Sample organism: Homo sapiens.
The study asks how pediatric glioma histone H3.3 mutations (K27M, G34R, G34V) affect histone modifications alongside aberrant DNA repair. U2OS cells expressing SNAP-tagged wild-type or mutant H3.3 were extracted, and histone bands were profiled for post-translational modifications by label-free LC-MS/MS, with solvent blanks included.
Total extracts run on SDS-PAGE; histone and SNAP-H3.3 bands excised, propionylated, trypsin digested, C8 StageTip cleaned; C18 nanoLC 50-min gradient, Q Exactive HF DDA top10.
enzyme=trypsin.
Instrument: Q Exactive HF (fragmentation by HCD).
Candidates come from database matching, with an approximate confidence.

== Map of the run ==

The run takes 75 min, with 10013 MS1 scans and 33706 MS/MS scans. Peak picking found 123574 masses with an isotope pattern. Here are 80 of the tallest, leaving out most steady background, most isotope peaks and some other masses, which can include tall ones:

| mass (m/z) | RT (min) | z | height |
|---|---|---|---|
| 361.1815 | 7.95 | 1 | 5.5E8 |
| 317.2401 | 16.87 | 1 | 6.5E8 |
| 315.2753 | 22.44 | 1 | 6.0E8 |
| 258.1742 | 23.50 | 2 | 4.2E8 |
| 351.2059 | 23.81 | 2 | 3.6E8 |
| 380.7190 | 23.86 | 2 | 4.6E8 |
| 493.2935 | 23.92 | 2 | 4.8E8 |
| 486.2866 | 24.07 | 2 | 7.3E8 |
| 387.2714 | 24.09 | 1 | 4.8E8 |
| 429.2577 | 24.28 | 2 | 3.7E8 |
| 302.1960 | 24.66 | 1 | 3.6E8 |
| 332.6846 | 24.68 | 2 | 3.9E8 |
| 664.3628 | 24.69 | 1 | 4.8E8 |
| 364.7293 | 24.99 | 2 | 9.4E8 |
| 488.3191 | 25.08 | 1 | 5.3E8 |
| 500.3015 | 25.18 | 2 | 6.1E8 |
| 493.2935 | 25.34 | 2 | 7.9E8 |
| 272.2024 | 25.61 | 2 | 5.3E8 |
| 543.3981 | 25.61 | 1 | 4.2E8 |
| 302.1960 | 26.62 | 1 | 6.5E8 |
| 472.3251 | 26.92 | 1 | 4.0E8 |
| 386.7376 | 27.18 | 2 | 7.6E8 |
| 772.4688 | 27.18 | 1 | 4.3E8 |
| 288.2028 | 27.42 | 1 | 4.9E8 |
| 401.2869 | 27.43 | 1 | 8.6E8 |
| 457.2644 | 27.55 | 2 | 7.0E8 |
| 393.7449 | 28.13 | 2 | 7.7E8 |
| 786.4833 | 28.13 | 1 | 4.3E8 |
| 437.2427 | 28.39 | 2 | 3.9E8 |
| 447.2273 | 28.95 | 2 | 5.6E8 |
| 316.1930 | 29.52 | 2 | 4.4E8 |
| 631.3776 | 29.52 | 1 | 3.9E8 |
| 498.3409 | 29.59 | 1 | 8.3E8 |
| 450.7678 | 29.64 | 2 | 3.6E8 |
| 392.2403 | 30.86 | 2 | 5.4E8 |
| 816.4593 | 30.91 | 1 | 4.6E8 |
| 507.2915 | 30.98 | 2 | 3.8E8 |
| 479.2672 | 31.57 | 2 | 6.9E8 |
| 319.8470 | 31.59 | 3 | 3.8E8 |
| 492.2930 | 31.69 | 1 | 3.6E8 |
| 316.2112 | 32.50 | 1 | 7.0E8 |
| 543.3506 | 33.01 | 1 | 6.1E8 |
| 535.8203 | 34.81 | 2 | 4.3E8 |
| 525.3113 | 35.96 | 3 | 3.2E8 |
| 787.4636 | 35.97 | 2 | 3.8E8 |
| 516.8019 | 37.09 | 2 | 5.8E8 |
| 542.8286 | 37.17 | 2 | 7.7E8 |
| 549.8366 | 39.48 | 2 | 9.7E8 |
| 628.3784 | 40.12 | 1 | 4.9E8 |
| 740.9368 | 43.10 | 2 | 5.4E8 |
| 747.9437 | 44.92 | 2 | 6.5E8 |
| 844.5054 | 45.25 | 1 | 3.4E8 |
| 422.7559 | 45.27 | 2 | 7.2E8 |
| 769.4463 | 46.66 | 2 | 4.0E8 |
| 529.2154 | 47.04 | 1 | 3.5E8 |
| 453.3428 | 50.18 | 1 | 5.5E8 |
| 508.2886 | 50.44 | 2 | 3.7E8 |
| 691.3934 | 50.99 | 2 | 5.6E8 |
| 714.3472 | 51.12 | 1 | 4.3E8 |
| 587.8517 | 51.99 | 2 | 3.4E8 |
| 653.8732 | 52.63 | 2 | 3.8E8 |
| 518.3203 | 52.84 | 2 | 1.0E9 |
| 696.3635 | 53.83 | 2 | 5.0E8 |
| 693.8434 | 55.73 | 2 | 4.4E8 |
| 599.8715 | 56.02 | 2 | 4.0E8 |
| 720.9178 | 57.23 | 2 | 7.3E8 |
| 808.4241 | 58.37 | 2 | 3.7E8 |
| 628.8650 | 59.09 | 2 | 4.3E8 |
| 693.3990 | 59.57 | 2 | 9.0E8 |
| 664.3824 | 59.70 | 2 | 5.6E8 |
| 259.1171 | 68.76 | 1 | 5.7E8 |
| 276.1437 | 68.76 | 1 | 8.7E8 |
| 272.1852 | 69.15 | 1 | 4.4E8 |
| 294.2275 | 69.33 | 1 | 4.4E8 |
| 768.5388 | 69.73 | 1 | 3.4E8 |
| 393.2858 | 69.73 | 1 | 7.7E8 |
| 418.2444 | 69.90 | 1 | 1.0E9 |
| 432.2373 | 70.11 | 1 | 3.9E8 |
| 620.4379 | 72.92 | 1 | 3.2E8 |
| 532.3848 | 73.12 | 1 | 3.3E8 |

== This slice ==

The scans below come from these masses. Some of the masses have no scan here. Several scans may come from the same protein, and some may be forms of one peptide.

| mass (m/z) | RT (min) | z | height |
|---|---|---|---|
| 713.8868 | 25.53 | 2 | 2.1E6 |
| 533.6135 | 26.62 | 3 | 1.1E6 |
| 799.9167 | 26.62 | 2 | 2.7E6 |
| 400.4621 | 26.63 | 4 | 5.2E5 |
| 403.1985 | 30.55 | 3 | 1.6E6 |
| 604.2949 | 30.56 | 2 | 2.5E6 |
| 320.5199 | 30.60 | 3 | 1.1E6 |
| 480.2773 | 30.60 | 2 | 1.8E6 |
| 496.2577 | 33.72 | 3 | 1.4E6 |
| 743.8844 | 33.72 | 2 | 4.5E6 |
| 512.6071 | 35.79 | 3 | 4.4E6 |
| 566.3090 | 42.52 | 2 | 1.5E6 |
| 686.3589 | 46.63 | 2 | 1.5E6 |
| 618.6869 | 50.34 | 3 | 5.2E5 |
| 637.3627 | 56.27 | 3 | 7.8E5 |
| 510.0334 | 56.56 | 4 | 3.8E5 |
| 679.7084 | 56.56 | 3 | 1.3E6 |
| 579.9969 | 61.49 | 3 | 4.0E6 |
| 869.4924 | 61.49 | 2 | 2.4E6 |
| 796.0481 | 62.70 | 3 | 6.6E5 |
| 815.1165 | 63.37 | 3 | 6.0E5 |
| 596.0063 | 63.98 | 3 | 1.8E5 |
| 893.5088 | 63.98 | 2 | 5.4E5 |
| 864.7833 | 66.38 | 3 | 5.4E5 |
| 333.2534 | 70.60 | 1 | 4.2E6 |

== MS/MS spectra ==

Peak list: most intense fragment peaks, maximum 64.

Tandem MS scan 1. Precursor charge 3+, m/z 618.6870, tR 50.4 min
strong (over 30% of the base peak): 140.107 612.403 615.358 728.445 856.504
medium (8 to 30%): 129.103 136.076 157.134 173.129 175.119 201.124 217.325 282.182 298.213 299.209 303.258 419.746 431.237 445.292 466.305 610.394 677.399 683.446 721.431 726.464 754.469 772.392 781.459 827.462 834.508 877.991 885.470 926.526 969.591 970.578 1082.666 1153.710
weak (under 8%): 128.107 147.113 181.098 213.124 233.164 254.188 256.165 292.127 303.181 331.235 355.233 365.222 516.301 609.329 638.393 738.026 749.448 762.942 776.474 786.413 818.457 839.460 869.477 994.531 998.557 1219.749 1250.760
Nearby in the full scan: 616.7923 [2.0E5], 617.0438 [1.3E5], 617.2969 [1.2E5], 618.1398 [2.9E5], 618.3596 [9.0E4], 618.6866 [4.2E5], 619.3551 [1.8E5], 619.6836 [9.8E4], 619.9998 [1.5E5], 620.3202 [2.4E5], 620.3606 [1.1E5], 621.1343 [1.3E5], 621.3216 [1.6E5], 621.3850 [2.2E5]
Matched peaks: a2 at 173.13 | y1 at 175.12 | b2 at 201.12 | internal AIL at 298.21 | y2 at 303.18 | internal ILQ at 355.23 | y3 at 431.24 | y4 at 615.36 | y5 at 728.45 | y12++ at 762.94 | b7 at 772.39 | y13-H2O++ at 818.46 | y13++ at 827.46 | y6 at 856.50 | y14-NH3++ at 869.48 | y14++ at 877.99 | b8 at 885.47 | y7 at 969.59 | b9 at 998.56 | y8 at 1082.67 | y9 at 1153.71
Top candidate: VTEQDKAILQLK[+56.0262]QQR
ID confidence: highly likely

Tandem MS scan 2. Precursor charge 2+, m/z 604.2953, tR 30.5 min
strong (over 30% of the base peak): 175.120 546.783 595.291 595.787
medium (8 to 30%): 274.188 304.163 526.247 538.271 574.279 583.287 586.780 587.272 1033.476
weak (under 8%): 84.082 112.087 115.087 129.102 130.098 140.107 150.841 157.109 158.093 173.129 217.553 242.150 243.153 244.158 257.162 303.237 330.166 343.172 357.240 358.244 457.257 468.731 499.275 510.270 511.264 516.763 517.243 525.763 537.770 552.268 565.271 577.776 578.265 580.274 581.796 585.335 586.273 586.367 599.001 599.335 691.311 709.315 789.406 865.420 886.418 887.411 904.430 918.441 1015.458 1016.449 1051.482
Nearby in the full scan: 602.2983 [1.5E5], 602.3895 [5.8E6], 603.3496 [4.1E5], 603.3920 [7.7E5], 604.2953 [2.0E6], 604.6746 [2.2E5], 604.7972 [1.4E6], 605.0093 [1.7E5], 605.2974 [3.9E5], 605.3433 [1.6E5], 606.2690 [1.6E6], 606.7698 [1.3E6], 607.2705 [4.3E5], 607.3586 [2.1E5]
Matched peaks: R-NH3 immonium at 112.09 | y1-H2O at 157.11 | y1-NH3 at 158.09 | y1 at 175.12 | y2 at 304.16 | b3 at 343.17 | b4 at 499.28 | y7++ at 511.26 | b8++ at 517.24 | y8-NH3++ at 538.27 | y8++ at 546.78 | y4 at 580.27 | precursor-H2O++ at 595.29 | precursor-NH3++ at 595.79 | y5-H2O at 691.31 | y5 at 709.32 | y6 at 865.42 | b7-H2O at 886.42 | b7-NH3 at 887.41 | b7 at 904.43 | b8-H2O at 1015.46 | b8-NH3 at 1016.45 | b8 at 1033.48
Top candidate: DARREFEER
ID confidence: almost certain

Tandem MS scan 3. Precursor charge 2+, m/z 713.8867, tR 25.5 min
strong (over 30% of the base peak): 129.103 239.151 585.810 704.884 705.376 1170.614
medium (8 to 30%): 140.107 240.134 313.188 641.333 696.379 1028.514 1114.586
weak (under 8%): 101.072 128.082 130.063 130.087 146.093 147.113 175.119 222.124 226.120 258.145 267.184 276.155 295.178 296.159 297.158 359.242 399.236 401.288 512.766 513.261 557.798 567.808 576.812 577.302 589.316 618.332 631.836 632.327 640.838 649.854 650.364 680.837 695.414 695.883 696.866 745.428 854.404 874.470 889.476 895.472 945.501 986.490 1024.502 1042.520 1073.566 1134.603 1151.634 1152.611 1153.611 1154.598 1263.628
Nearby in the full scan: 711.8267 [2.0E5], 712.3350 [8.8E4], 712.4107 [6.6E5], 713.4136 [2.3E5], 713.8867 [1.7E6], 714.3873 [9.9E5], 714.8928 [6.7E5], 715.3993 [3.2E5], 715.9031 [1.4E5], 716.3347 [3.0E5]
Matched peaks: a1 at 101.07 | y1-H2O at 129.10 | y1-NH3 at 130.09 | y1 at 147.11 | internal PQ at 226.12 | b2-H2O at 239.15 | b2-NH3 at 240.13 | y2-H2O at 258.15 | y2 at 276.16 | internal PQA at 297.16 | b9-NH3++ at 567.81 | y9-H2O++ at 576.81 | y9-NH3++ at 577.30 | y9++ at 585.81 | y4 at 589.32 | b10-H2O++ at 631.84 | b10-NH3++ at 632.33 | b10++ at 640.84 | y10-NH3++ at 641.33 | y10++ at 649.85 | precursor-H2O++ at 704.88 | precursor-NH3++ at 705.38 | y5 at 745.43 | y6 at 874.47 | y7 at 945.50 | y8 at 1073.57 | b9-NH3 at 1134.60 | b9 at 1151.63 | y9-H2O at 1152.61 | y9-H2O isotope at 1153.61 | y9 at 1170.61 | b10-NH3 at 1263.63
Top candidate: QKPQAERK[+56.0262]EEK
ID confidence: highly likely

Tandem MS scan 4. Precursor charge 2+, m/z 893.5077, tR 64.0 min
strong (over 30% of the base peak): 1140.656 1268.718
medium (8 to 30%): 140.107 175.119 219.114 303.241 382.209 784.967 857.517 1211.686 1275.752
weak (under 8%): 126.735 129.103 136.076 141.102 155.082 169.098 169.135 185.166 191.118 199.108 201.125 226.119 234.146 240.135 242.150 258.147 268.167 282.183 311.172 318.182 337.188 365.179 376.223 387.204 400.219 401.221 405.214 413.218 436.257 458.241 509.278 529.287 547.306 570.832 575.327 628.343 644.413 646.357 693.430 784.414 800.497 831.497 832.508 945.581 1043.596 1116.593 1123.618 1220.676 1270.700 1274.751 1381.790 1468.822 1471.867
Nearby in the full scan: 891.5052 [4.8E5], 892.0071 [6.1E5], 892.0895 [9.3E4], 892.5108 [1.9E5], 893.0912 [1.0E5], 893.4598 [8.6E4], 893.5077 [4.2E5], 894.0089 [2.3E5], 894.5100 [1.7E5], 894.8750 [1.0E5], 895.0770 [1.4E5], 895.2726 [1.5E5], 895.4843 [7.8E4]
Matched peaks: internal AP-CO at 141.10 | internal AP at 169.10 | y1 at 175.12 | a2 at 191.12 | internal SL at 201.13 | b2 at 219.11 | internal GAP at 226.12 | internal SLG-H2O at 240.14 | internal LGA at 242.15 | internal SLG at 258.15 | b3 at 318.18 | b4-H2O at 387.20 | b4 at 405.21 | y10++ at 570.83 | b6 at 575.33 | b7-H2O at 628.34 | y5 at 644.41 | b7 at 646.36 | y7 at 800.50 | y8 at 857.52 | y9 at 1043.60 | y10-NH3 at 1123.62 | y10 at 1140.66 | y11 at 1211.69 | y12 at 1268.72 | y13 at 1381.79 | y14 at 1468.82
Top candidate: AFVSLGAPWGGVAK[+56.0262]TLR
ID confidence: highly likely

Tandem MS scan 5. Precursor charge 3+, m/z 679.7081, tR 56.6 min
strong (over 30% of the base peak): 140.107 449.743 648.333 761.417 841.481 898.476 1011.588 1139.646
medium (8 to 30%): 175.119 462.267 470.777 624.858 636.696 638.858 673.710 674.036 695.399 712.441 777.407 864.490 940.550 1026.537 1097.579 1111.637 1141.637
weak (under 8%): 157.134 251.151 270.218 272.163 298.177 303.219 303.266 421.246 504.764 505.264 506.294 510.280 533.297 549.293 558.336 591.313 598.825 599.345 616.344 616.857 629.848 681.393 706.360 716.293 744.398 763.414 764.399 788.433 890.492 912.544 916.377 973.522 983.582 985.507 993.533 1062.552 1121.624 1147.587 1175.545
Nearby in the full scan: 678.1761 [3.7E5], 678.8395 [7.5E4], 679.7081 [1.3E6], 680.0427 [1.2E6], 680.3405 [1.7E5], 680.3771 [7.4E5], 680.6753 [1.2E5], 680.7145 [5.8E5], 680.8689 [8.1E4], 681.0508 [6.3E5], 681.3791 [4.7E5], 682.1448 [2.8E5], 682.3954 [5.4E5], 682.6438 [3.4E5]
Matched peaks: y1 at 175.12 | internal HL at 251.15 | b7++ at 421.25 | y8++ at 449.74 | y4 at 462.27 | b8++ at 470.78 | y9-H2O++ at 504.76 | y9-NH3++ at 505.26 | b9++ at 506.29 | y10++ at 549.29 | y5 at 591.31 | y11++ at 598.83 | b11-H2O++ at 629.85 | y17+++ at 636.70 | b11++ at 638.86 | y6 at 648.33 | precursor-H2O+++ at 673.71 | precursor-NH3+++ at 674.04 | b12++ at 695.40 | b6 at 712.44 | y7-NH3 at 744.40 | y7 at 761.42 | b14++ at 788.43 | b7 at 841.48 | y8 at 898.48 | b8 at 940.55 | b9 at 1011.59 | y9 at 1026.54 | y10 at 1097.58 | b10-H2O at 1121.62 | b10 at 1139.65
Top candidate: ETRLVLEVAQHLGESTVR
ID confidence: almost certain

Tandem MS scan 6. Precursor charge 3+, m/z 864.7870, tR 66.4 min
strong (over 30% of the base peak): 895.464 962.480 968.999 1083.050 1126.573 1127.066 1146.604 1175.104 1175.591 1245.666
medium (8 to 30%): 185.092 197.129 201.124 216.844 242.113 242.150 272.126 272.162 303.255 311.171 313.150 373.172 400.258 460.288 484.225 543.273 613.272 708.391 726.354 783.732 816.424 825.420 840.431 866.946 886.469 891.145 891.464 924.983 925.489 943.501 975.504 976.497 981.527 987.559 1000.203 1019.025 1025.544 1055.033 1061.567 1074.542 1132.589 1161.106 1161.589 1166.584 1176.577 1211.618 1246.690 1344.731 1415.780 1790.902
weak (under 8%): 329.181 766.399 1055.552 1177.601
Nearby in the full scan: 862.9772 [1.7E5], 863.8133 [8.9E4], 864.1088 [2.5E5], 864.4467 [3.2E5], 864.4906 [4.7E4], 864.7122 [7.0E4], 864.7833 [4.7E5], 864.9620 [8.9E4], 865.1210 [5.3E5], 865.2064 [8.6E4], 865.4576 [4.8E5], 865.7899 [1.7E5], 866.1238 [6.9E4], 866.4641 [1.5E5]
Matched peaks: internal GVD at 272.13 | b3 at 272.16 | b4-H2O at 311.17 | b4 at 329.18 | internal TGVD at 373.17 | y4 at 484.23 | b6 at 543.27 | y5 at 613.27 | y12++ at 708.39 | y6 at 726.35 | y14++ at 816.42 | y7 at 825.42 | y15++ at 866.95 | y16-H2O++ at 886.47 | y16++ at 895.46 | b18-H2O++ at 924.98 | b18-NH3++ at 925.49 | b10-H2O at 943.50 | y8 at 962.48 | y17++ at 969.00 | b19-H2O++ at 981.53 | y18++ at 1025.54 | y19-NH3++ at 1074.54 | y19++ at 1083.05 | y20++ at 1132.59 | y9 at 1146.60 | y21++ at 1161.11 | y22++ at 1211.62 | y10 at 1245.67 | y11 at 1344.73 | y12 at 1415.78
Top candidate: GITGVDLFGTTDAVVK[+56.0262]HVLEGHDR
ID confidence: highly likely

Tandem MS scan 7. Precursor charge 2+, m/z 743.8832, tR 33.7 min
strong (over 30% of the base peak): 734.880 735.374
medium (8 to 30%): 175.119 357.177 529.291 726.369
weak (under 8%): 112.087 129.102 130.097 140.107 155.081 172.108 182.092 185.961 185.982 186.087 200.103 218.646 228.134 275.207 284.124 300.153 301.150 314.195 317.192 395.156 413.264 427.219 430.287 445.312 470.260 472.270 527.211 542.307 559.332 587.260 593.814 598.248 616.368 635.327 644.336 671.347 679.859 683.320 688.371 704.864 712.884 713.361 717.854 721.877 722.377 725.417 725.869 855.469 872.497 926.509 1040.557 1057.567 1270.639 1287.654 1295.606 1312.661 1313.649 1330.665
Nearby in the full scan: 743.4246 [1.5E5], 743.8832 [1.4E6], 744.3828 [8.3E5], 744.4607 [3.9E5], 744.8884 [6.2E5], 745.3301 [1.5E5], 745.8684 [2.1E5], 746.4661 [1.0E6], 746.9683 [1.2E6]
Matched peaks: R-NH3 immonium at 112.09 | a2 at 172.11 | y1 at 175.12 | b2-H2O at 182.09 | internal NA at 186.09 | b2 at 200.10 | b3-NH3 at 284.12 | b3 at 301.15 | y2-NH3 at 314.20 | y3-NH3 at 413.26 | y3 at 430.29 | y7++ at 472.27 | b5-NH3 at 527.21 | y8++ at 529.29 | y4-NH3 at 542.31 | y4 at 559.33 | y9++ at 593.81 | b6-NH3 at 598.25 | y10-H2O++ at 635.33 | y10++ at 644.34 | y5-NH3 at 671.35 | y11++ at 679.86 | y5 at 688.37 | precursor-H2O++ at 734.88 | precursor-NH3++ at 735.37 | y6-NH3 at 855.47 | y6 at 872.50 | y7-NH3 at 926.51 | y8-NH3 at 1040.56 | y8 at 1057.57 | y10-NH3 at 1270.64 | y10 at 1287.65 | b11 at 1312.66
Top candidate: QATENAK[+56.0262]EEVRR
ID confidence: highly likely

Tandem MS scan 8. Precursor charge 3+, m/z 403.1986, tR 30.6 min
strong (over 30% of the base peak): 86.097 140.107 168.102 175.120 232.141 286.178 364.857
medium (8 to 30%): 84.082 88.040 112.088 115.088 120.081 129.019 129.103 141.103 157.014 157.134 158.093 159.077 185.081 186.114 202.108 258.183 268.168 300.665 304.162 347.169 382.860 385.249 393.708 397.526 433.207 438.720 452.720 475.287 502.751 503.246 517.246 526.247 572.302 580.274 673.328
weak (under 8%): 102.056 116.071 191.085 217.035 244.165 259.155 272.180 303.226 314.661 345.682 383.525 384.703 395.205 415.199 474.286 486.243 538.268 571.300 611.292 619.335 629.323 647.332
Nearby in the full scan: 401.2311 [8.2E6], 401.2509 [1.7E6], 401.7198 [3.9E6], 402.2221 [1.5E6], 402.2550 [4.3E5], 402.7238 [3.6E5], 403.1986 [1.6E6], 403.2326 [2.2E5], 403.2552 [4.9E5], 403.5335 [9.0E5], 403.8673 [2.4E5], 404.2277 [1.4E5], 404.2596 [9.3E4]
Same neutral mass as scan 2, in a different charge state and at about the same time. Recurring here: scan 2's b8++, y1, y2 and y4.
Matched peaks: a1 at 88.04 | E immonium at 102.06 | R-NH3 immonium at 112.09 | F immonium at 120.08 | y1-NH3 at 158.09 | a2 at 159.08 | y1 at 175.12 | y2 at 304.16 | b5++ at 314.66 | y8+++ at 364.86 | precursor-NH3+++ at 397.53 | y3-H2O at 415.20 | y3 at 433.21 | b7++ at 452.72 | y7-NH3++ at 502.75 | b8++ at 517.25 | y8-NH3++ at 538.27 | y4 at 580.27 | b5-NH3 at 611.29
Top candidate: DARREFEER
ID confidence: almost certain

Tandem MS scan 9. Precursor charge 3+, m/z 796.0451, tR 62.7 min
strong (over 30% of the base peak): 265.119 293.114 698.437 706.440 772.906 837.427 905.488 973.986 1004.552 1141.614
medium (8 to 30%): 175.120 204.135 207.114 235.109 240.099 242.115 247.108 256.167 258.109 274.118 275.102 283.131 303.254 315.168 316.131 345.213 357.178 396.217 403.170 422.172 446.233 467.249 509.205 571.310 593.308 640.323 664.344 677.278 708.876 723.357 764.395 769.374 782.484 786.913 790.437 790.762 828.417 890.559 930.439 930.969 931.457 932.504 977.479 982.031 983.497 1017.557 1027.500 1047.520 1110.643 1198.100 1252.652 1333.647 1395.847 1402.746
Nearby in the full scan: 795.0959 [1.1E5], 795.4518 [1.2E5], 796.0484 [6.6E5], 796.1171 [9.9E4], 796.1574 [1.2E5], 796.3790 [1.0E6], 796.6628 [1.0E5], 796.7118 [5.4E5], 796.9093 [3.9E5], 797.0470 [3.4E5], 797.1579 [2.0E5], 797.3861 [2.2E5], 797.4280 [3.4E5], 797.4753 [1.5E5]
Matched peaks: y2 at 204.14 | internal FS-CO at 207.11 | internal FS at 235.11 | internal EGA-H2O at 240.10 | internal K[+56.0262]A at 256.17 | internal EGA at 258.11 | a2 at 265.12 | internal SW at 274.12 | b2-H2O at 275.10 | b2 at 293.11 | y3-NH3 at 315.17 | internal WE at 316.13 | b3-H2O at 422.17 | y4 at 446.23 | b4-H2O at 509.21 | y10++ at 571.31 | y5 at 593.31 | y6 at 664.34 | y12++ at 708.88 | y14-NH3++ at 764.40 | y14++ at 772.91 | y15-H2O++ at 828.42 | y15++ at 837.43 | y8 at 905.49 | y17++ at 973.99 | y9 at 1004.55 | y18++ at 1047.52 | y10 at 1141.61 | y11-NH3 at 1252.65
Top candidate: EYFSWEGAFQHVGK[+56.0262]AFNQGK
ID confidence: highly likely

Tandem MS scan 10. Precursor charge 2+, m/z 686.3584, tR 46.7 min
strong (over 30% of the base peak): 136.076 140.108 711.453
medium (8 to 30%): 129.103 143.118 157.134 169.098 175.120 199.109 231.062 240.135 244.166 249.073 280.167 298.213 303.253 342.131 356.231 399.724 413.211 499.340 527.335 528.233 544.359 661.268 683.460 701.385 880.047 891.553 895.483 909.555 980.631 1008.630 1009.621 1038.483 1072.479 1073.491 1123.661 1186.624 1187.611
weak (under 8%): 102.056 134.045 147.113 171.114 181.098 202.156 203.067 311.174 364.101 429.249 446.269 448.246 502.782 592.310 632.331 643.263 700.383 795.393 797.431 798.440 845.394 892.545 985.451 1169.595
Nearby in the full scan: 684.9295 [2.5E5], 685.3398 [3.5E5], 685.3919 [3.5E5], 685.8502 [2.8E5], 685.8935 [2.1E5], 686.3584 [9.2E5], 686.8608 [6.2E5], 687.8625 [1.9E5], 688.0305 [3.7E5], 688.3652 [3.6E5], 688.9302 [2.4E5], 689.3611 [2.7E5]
Matched peaks: y1 at 134.05 | y2-H2O at 231.06 | y2 at 249.07 | b6++ at 356.23 | y3 at 364.10 | a5 at 499.34 | b5 at 527.34 | internal PTVDD at 528.23 | y6-H2O at 643.26 | y6 at 661.27 | a6 at 683.46 | b6 at 711.45 | y7 at 845.39 | b8-H2O at 891.55 | b8 at 909.56 | a9 at 980.63 | b9 at 1008.63 | b10 at 1123.66
Top candidate: RGVTIK[+56.0262]PTVDDD
ID confidence: highly likely

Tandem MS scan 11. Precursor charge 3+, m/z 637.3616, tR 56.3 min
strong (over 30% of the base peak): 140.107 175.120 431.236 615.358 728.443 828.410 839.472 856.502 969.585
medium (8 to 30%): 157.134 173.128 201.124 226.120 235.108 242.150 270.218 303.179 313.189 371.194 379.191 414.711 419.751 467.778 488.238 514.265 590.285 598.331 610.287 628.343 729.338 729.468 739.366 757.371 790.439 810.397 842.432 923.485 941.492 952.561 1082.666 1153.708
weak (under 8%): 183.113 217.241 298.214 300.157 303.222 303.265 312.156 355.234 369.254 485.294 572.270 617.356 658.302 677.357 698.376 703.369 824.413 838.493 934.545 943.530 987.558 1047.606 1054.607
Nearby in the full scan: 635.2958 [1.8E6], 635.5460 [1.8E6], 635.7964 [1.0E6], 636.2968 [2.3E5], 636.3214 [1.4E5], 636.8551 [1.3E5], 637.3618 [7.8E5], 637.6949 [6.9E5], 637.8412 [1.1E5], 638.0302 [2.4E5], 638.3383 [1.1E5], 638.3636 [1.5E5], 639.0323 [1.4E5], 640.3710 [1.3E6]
Against scan 1, this peptide measures about 56.02 Da heavier. The peaks in common include that scan's y2, y3, y4, y5, y6, y7, y8 and y9. Shifted by that mass: that scan's b7 to 828.41, b8 to 941.49.
Matched peaks: a2 at 173.13 | y1 at 175.12 | b2-H2O at 183.11 | b2 at 201.12 | internal LQ at 242.15 | internal LK[+56.0262]-CO at 270.22 | internal LK[+56.0262] at 298.21 | internal DK[+56.0262] at 300.16 | y2 at 303.18 | b3-H2O at 312.16 | internal K[+56.0262]Q at 313.19 | internal ILQ at 355.23 | internal DK[+56.0262]A at 371.19 | b6++ at 379.19 | b7++ at 414.71 | y3 at 431.24 | y7++ at 485.29 | y4-NH3 at 598.33 | y4 at 615.36 | y5 at 728.44 | b6-H2O at 739.37 | b6 at 757.37 | b7-H2O at 810.40 | b7 at 828.41 | y6-NH3 at 839.47 | y6 at 856.50 | b8-H2O at 923.49 | b8 at 941.49 | y7-NH3 at 952.56 | y7 at 969.59 | y8 at 1082.67 | y9 at 1153.71
Top candidate: VTEQDK[+56.0262]AILQLK[+56.0262]QQR
ID confidence: highly likely

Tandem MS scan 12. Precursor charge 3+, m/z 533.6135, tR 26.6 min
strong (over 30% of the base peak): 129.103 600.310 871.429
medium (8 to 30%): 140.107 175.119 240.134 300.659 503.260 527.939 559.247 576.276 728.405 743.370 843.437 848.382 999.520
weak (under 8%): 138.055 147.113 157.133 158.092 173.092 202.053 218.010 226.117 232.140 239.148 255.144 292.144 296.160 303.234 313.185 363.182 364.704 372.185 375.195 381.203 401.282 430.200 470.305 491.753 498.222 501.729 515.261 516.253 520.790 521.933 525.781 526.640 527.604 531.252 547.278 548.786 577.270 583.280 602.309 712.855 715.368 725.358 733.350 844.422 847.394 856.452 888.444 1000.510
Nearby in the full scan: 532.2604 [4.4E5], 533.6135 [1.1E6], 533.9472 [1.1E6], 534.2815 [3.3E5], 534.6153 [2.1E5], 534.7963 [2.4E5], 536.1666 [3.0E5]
Matched peaks: y1-NH3 at 158.09 | y1 at 175.12 | internal PQ at 226.12 | y5-NH3++ at 292.14 | y5++ at 300.66 | internal K[+56.0262]Q at 313.19 | b6-H2O++ at 363.18 | y6++ at 364.70 | b6++ at 372.19 | y3 at 375.20 | b4 at 430.20 | b8-NH3++ at 491.75 | y4 at 503.26 | y8++ at 520.79 | precursor-H2O+++ at 527.60 | precursor-NH3+++ at 527.94 | a5 at 531.25 | b9++ at 548.79 | b5 at 559.25 | y5-NH3 at 583.28 | y5 at 600.31 | b12++ at 712.86 | a6 at 715.37 | b6-H2O at 725.36 | y6 at 728.41 | b6 at 743.37 | y7 at 856.45 | b7 at 871.43 | b8 at 999.52
Top candidate: GSREEK[+56.0262]QKPQAER
ID confidence: highly likely

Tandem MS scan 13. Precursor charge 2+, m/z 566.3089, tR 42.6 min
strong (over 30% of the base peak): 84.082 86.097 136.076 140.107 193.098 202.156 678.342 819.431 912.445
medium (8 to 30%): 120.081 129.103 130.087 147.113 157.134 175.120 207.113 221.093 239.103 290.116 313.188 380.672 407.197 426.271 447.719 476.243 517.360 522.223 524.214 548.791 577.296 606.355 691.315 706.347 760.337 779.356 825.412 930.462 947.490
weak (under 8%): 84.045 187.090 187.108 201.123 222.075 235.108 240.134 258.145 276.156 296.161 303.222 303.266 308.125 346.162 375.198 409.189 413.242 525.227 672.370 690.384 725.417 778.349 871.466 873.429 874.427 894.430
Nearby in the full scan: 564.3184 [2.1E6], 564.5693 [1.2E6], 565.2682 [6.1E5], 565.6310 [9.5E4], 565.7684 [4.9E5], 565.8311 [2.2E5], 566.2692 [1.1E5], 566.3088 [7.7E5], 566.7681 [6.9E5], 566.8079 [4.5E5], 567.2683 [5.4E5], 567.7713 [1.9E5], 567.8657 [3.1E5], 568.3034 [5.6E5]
Matched peaks: E-H2O immonium at 84.05 | K-NH3 immonium at 84.08 | L/I immonium at 86.10 | y1-H2O at 129.10 | y1-NH3 at 130.09 | y1 at 147.11 | a1 at 157.13 | y2-H2O at 258.15 | y2 at 276.16 | b2-NH3 at 296.16 | b2 at 313.19 | y3 at 407.20 | internal IK[+56.0262]D at 413.24 | b3 at 426.27 | y4 at 522.22 | y5 at 706.35 | b5 at 725.42 | y6 at 819.43 | y7-NH3 at 930.46 | y7 at 947.49
Top candidate: K[+56.0262]QIK[+56.0262]DMEK
ID confidence: highly likely

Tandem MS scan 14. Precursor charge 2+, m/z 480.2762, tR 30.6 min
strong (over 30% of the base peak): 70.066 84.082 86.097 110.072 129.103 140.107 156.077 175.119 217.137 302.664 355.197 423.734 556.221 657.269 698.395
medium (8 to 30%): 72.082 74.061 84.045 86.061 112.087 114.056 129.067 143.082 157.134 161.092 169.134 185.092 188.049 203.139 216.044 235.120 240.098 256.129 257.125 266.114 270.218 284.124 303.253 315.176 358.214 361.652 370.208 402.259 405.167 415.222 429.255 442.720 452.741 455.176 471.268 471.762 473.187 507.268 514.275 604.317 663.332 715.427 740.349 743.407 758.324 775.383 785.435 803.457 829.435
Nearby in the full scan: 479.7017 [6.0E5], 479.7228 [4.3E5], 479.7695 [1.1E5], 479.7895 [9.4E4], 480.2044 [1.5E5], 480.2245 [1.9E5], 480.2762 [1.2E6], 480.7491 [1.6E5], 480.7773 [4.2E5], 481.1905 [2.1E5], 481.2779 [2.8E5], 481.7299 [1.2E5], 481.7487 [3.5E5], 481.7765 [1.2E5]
Matched peaks: E-H2O immonium at 84.05 | L/I immonium at 86.10 | R-NH3 immonium at 112.09 | y1 at 175.12 | a2 at 217.14 | b5++ at 315.18 | y5++ at 358.21 | y3 at 402.26 | y6-NH3++ at 415.22 | y6++ at 423.73 | b3 at 429.26 | precursor-H2O++ at 471.27 | precursor-NH3++ at 471.76 | y4-NH3 at 514.28 | y5-NH3 at 698.40 | y5 at 715.43 | b6 at 785.44 | y6-NH3 at 829.44
Top candidate: IMK[+56.0262]EARR
ID confidence: highly likely

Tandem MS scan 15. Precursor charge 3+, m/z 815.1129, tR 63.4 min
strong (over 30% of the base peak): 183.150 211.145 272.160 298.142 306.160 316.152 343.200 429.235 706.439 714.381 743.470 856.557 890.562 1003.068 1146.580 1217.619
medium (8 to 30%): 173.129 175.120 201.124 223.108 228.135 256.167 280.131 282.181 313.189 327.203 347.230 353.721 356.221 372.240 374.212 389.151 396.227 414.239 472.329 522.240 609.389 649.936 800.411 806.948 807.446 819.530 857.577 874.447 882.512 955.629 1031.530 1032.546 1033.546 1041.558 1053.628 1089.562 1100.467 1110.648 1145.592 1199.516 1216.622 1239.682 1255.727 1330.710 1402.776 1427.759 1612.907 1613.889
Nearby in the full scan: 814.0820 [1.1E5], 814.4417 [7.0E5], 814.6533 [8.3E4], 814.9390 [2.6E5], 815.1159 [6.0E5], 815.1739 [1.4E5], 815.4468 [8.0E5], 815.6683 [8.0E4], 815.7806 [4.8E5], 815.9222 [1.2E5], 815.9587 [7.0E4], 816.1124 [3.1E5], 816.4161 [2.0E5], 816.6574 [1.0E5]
Matched peaks: b2 at 272.16 | b3 at 343.20 | y3 at 347.23 | y7++ at 372.24 | b4-H2O at 396.23 | b4 at 414.24 | y7 at 743.47 | b7 at 800.41 | y8 at 856.56 | y9 at 955.63 | b9 at 1041.56 | y12 at 1255.73 | y13 at 1402.78
Top candidate: SK[+56.0262]AAWEAGK[+56.0262]FGNEVIPVTVTVK
ID confidence: about even

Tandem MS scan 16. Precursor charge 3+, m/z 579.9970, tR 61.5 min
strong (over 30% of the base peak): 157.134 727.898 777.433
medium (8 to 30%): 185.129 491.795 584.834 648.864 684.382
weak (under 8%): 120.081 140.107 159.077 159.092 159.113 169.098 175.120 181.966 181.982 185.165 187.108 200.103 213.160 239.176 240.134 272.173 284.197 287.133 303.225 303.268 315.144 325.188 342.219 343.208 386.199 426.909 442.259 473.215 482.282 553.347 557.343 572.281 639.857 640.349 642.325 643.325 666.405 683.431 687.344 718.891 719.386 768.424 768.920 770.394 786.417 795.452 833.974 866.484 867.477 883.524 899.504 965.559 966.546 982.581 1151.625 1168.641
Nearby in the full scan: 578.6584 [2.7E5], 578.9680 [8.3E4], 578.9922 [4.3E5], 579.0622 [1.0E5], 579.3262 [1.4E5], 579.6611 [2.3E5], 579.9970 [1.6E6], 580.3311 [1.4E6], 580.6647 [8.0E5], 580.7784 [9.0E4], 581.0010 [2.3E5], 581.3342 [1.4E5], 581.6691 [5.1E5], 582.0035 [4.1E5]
Matched peaks: a2 at 157.13 | internal SA at 159.08 | W immonium at 159.09 | internal VS-CO at 159.11 | internal AP at 169.10 | y1 at 175.12 | b2 at 185.13 | internal LV-CO at 185.17 | internal VS at 187.11 | internal AQ at 200.10 | internal LV at 213.16 | y2 at 272.17 | b3 at 284.20 | internal SAQ at 287.13 | internal QW at 315.14 | y6++ at 342.22 | y3 at 343.21 | internal SAQW at 473.22 | y4-NH3 at 482.28 | y9++ at 491.80 | y10++ at 584.83 | y11-H2O++ at 639.86 | y11-NH3++ at 640.35 | y11++ at 648.86 | y6-NH3 at 666.41 | y6 at 683.43 | y12++ at 684.38 | y13-H2O++ at 718.89 | y13-NH3++ at 719.39 | y13++ at 727.90 | y14-H2O++ at 768.42 | y14-NH3++ at 768.92 | y14++ at 777.43 | y7-NH3 at 795.45 | y15++ at 833.97 | y8-NH3 at 866.48 | y9-NH3 at 965.56 | y9 at 982.58 | y10-NH3 at 1151.63
Top candidate: ALVSAQWVAEALRAPR
ID confidence: almost certain

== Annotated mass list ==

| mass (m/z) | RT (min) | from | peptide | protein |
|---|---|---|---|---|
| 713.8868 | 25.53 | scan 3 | QKPQAERK[+56.0262]EEK | EEF1G |
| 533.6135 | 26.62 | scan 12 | GSREEK[+56.0262]QKPQAER | EEF1G |
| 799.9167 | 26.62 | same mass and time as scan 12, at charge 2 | GSREEK[+56.0262]QKPQAER | EEF1G |
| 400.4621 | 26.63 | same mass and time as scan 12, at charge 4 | GSREEK[+56.0262]QKPQAER | EEF1G |
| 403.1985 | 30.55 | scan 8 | DARREFEER | MPST |
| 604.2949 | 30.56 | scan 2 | DARREFEER | MPST |
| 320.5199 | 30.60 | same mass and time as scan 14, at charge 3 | IMK[+56.0262]EARR | DCAF13 |
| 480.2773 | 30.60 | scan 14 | IMK[+56.0262]EARR | DCAF13 |
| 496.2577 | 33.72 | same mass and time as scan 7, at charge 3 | QATENAK[+56.0262]EEVRR | EEF1G |
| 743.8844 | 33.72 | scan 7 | QATENAK[+56.0262]EEVRR | EEF1G |
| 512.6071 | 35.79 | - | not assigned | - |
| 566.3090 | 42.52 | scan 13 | K[+56.0262]QIK[+56.0262]DMEK | EFHD2 |
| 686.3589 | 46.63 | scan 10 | RGVTIK[+56.0262]PTVDDD | EIF2S3 (or a close relative) |
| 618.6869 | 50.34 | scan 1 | VTEQDKAILQLK[+56.0262]QQR | CHMP6 |
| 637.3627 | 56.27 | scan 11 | VTEQDK[+56.0262]AILQLK[+56.0262]QQR | CHMP6 |
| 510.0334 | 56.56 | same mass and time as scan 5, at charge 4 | ETRLVLEVAQHLGESTVR | ATP5F1B |
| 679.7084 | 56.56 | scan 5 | ETRLVLEVAQHLGESTVR | ATP5F1B |
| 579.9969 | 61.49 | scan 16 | ALVSAQWVAEALRAPR | MPST |
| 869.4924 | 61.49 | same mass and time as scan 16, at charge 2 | ALVSAQWVAEALRAPR | MPST |
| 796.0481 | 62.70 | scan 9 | EYFSWEGAFQHVGK[+56.0262]AFNQGK | EEF1G |
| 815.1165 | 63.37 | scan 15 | SK[+56.0262]AAWEAGK[+56.0262]FGNEVIPVTVTVK (only a guess) | ACAT1, if the peptide is right |
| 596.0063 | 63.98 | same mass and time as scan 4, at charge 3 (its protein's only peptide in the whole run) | AFVSLGAPWGGVAK[+56.0262]TLR | PLA2G15 (rests on one peptide) |
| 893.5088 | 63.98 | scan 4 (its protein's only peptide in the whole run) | AFVSLGAPWGGVAK[+56.0262]TLR | PLA2G15 (rests on one peptide) |
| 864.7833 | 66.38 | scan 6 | GITGVDLFGTTDAVVK[+56.0262]HVLEGHDR | COPA |
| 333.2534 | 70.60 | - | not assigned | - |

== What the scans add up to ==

- Scans 2, 8 and 16: 2 peptides of 3-mercaptopyruvate sulfurtransferase (MPST, P25325). These scans cover residues 9-24 and 44-52 of its 297 residues.
- Scans 3, 7, 9 and 12: 4 peptides of Elongation factor 1-gamma (EEF1G, P26641). These scans cover residues 126-137, 236-252 and 415-434 of its 437 residues.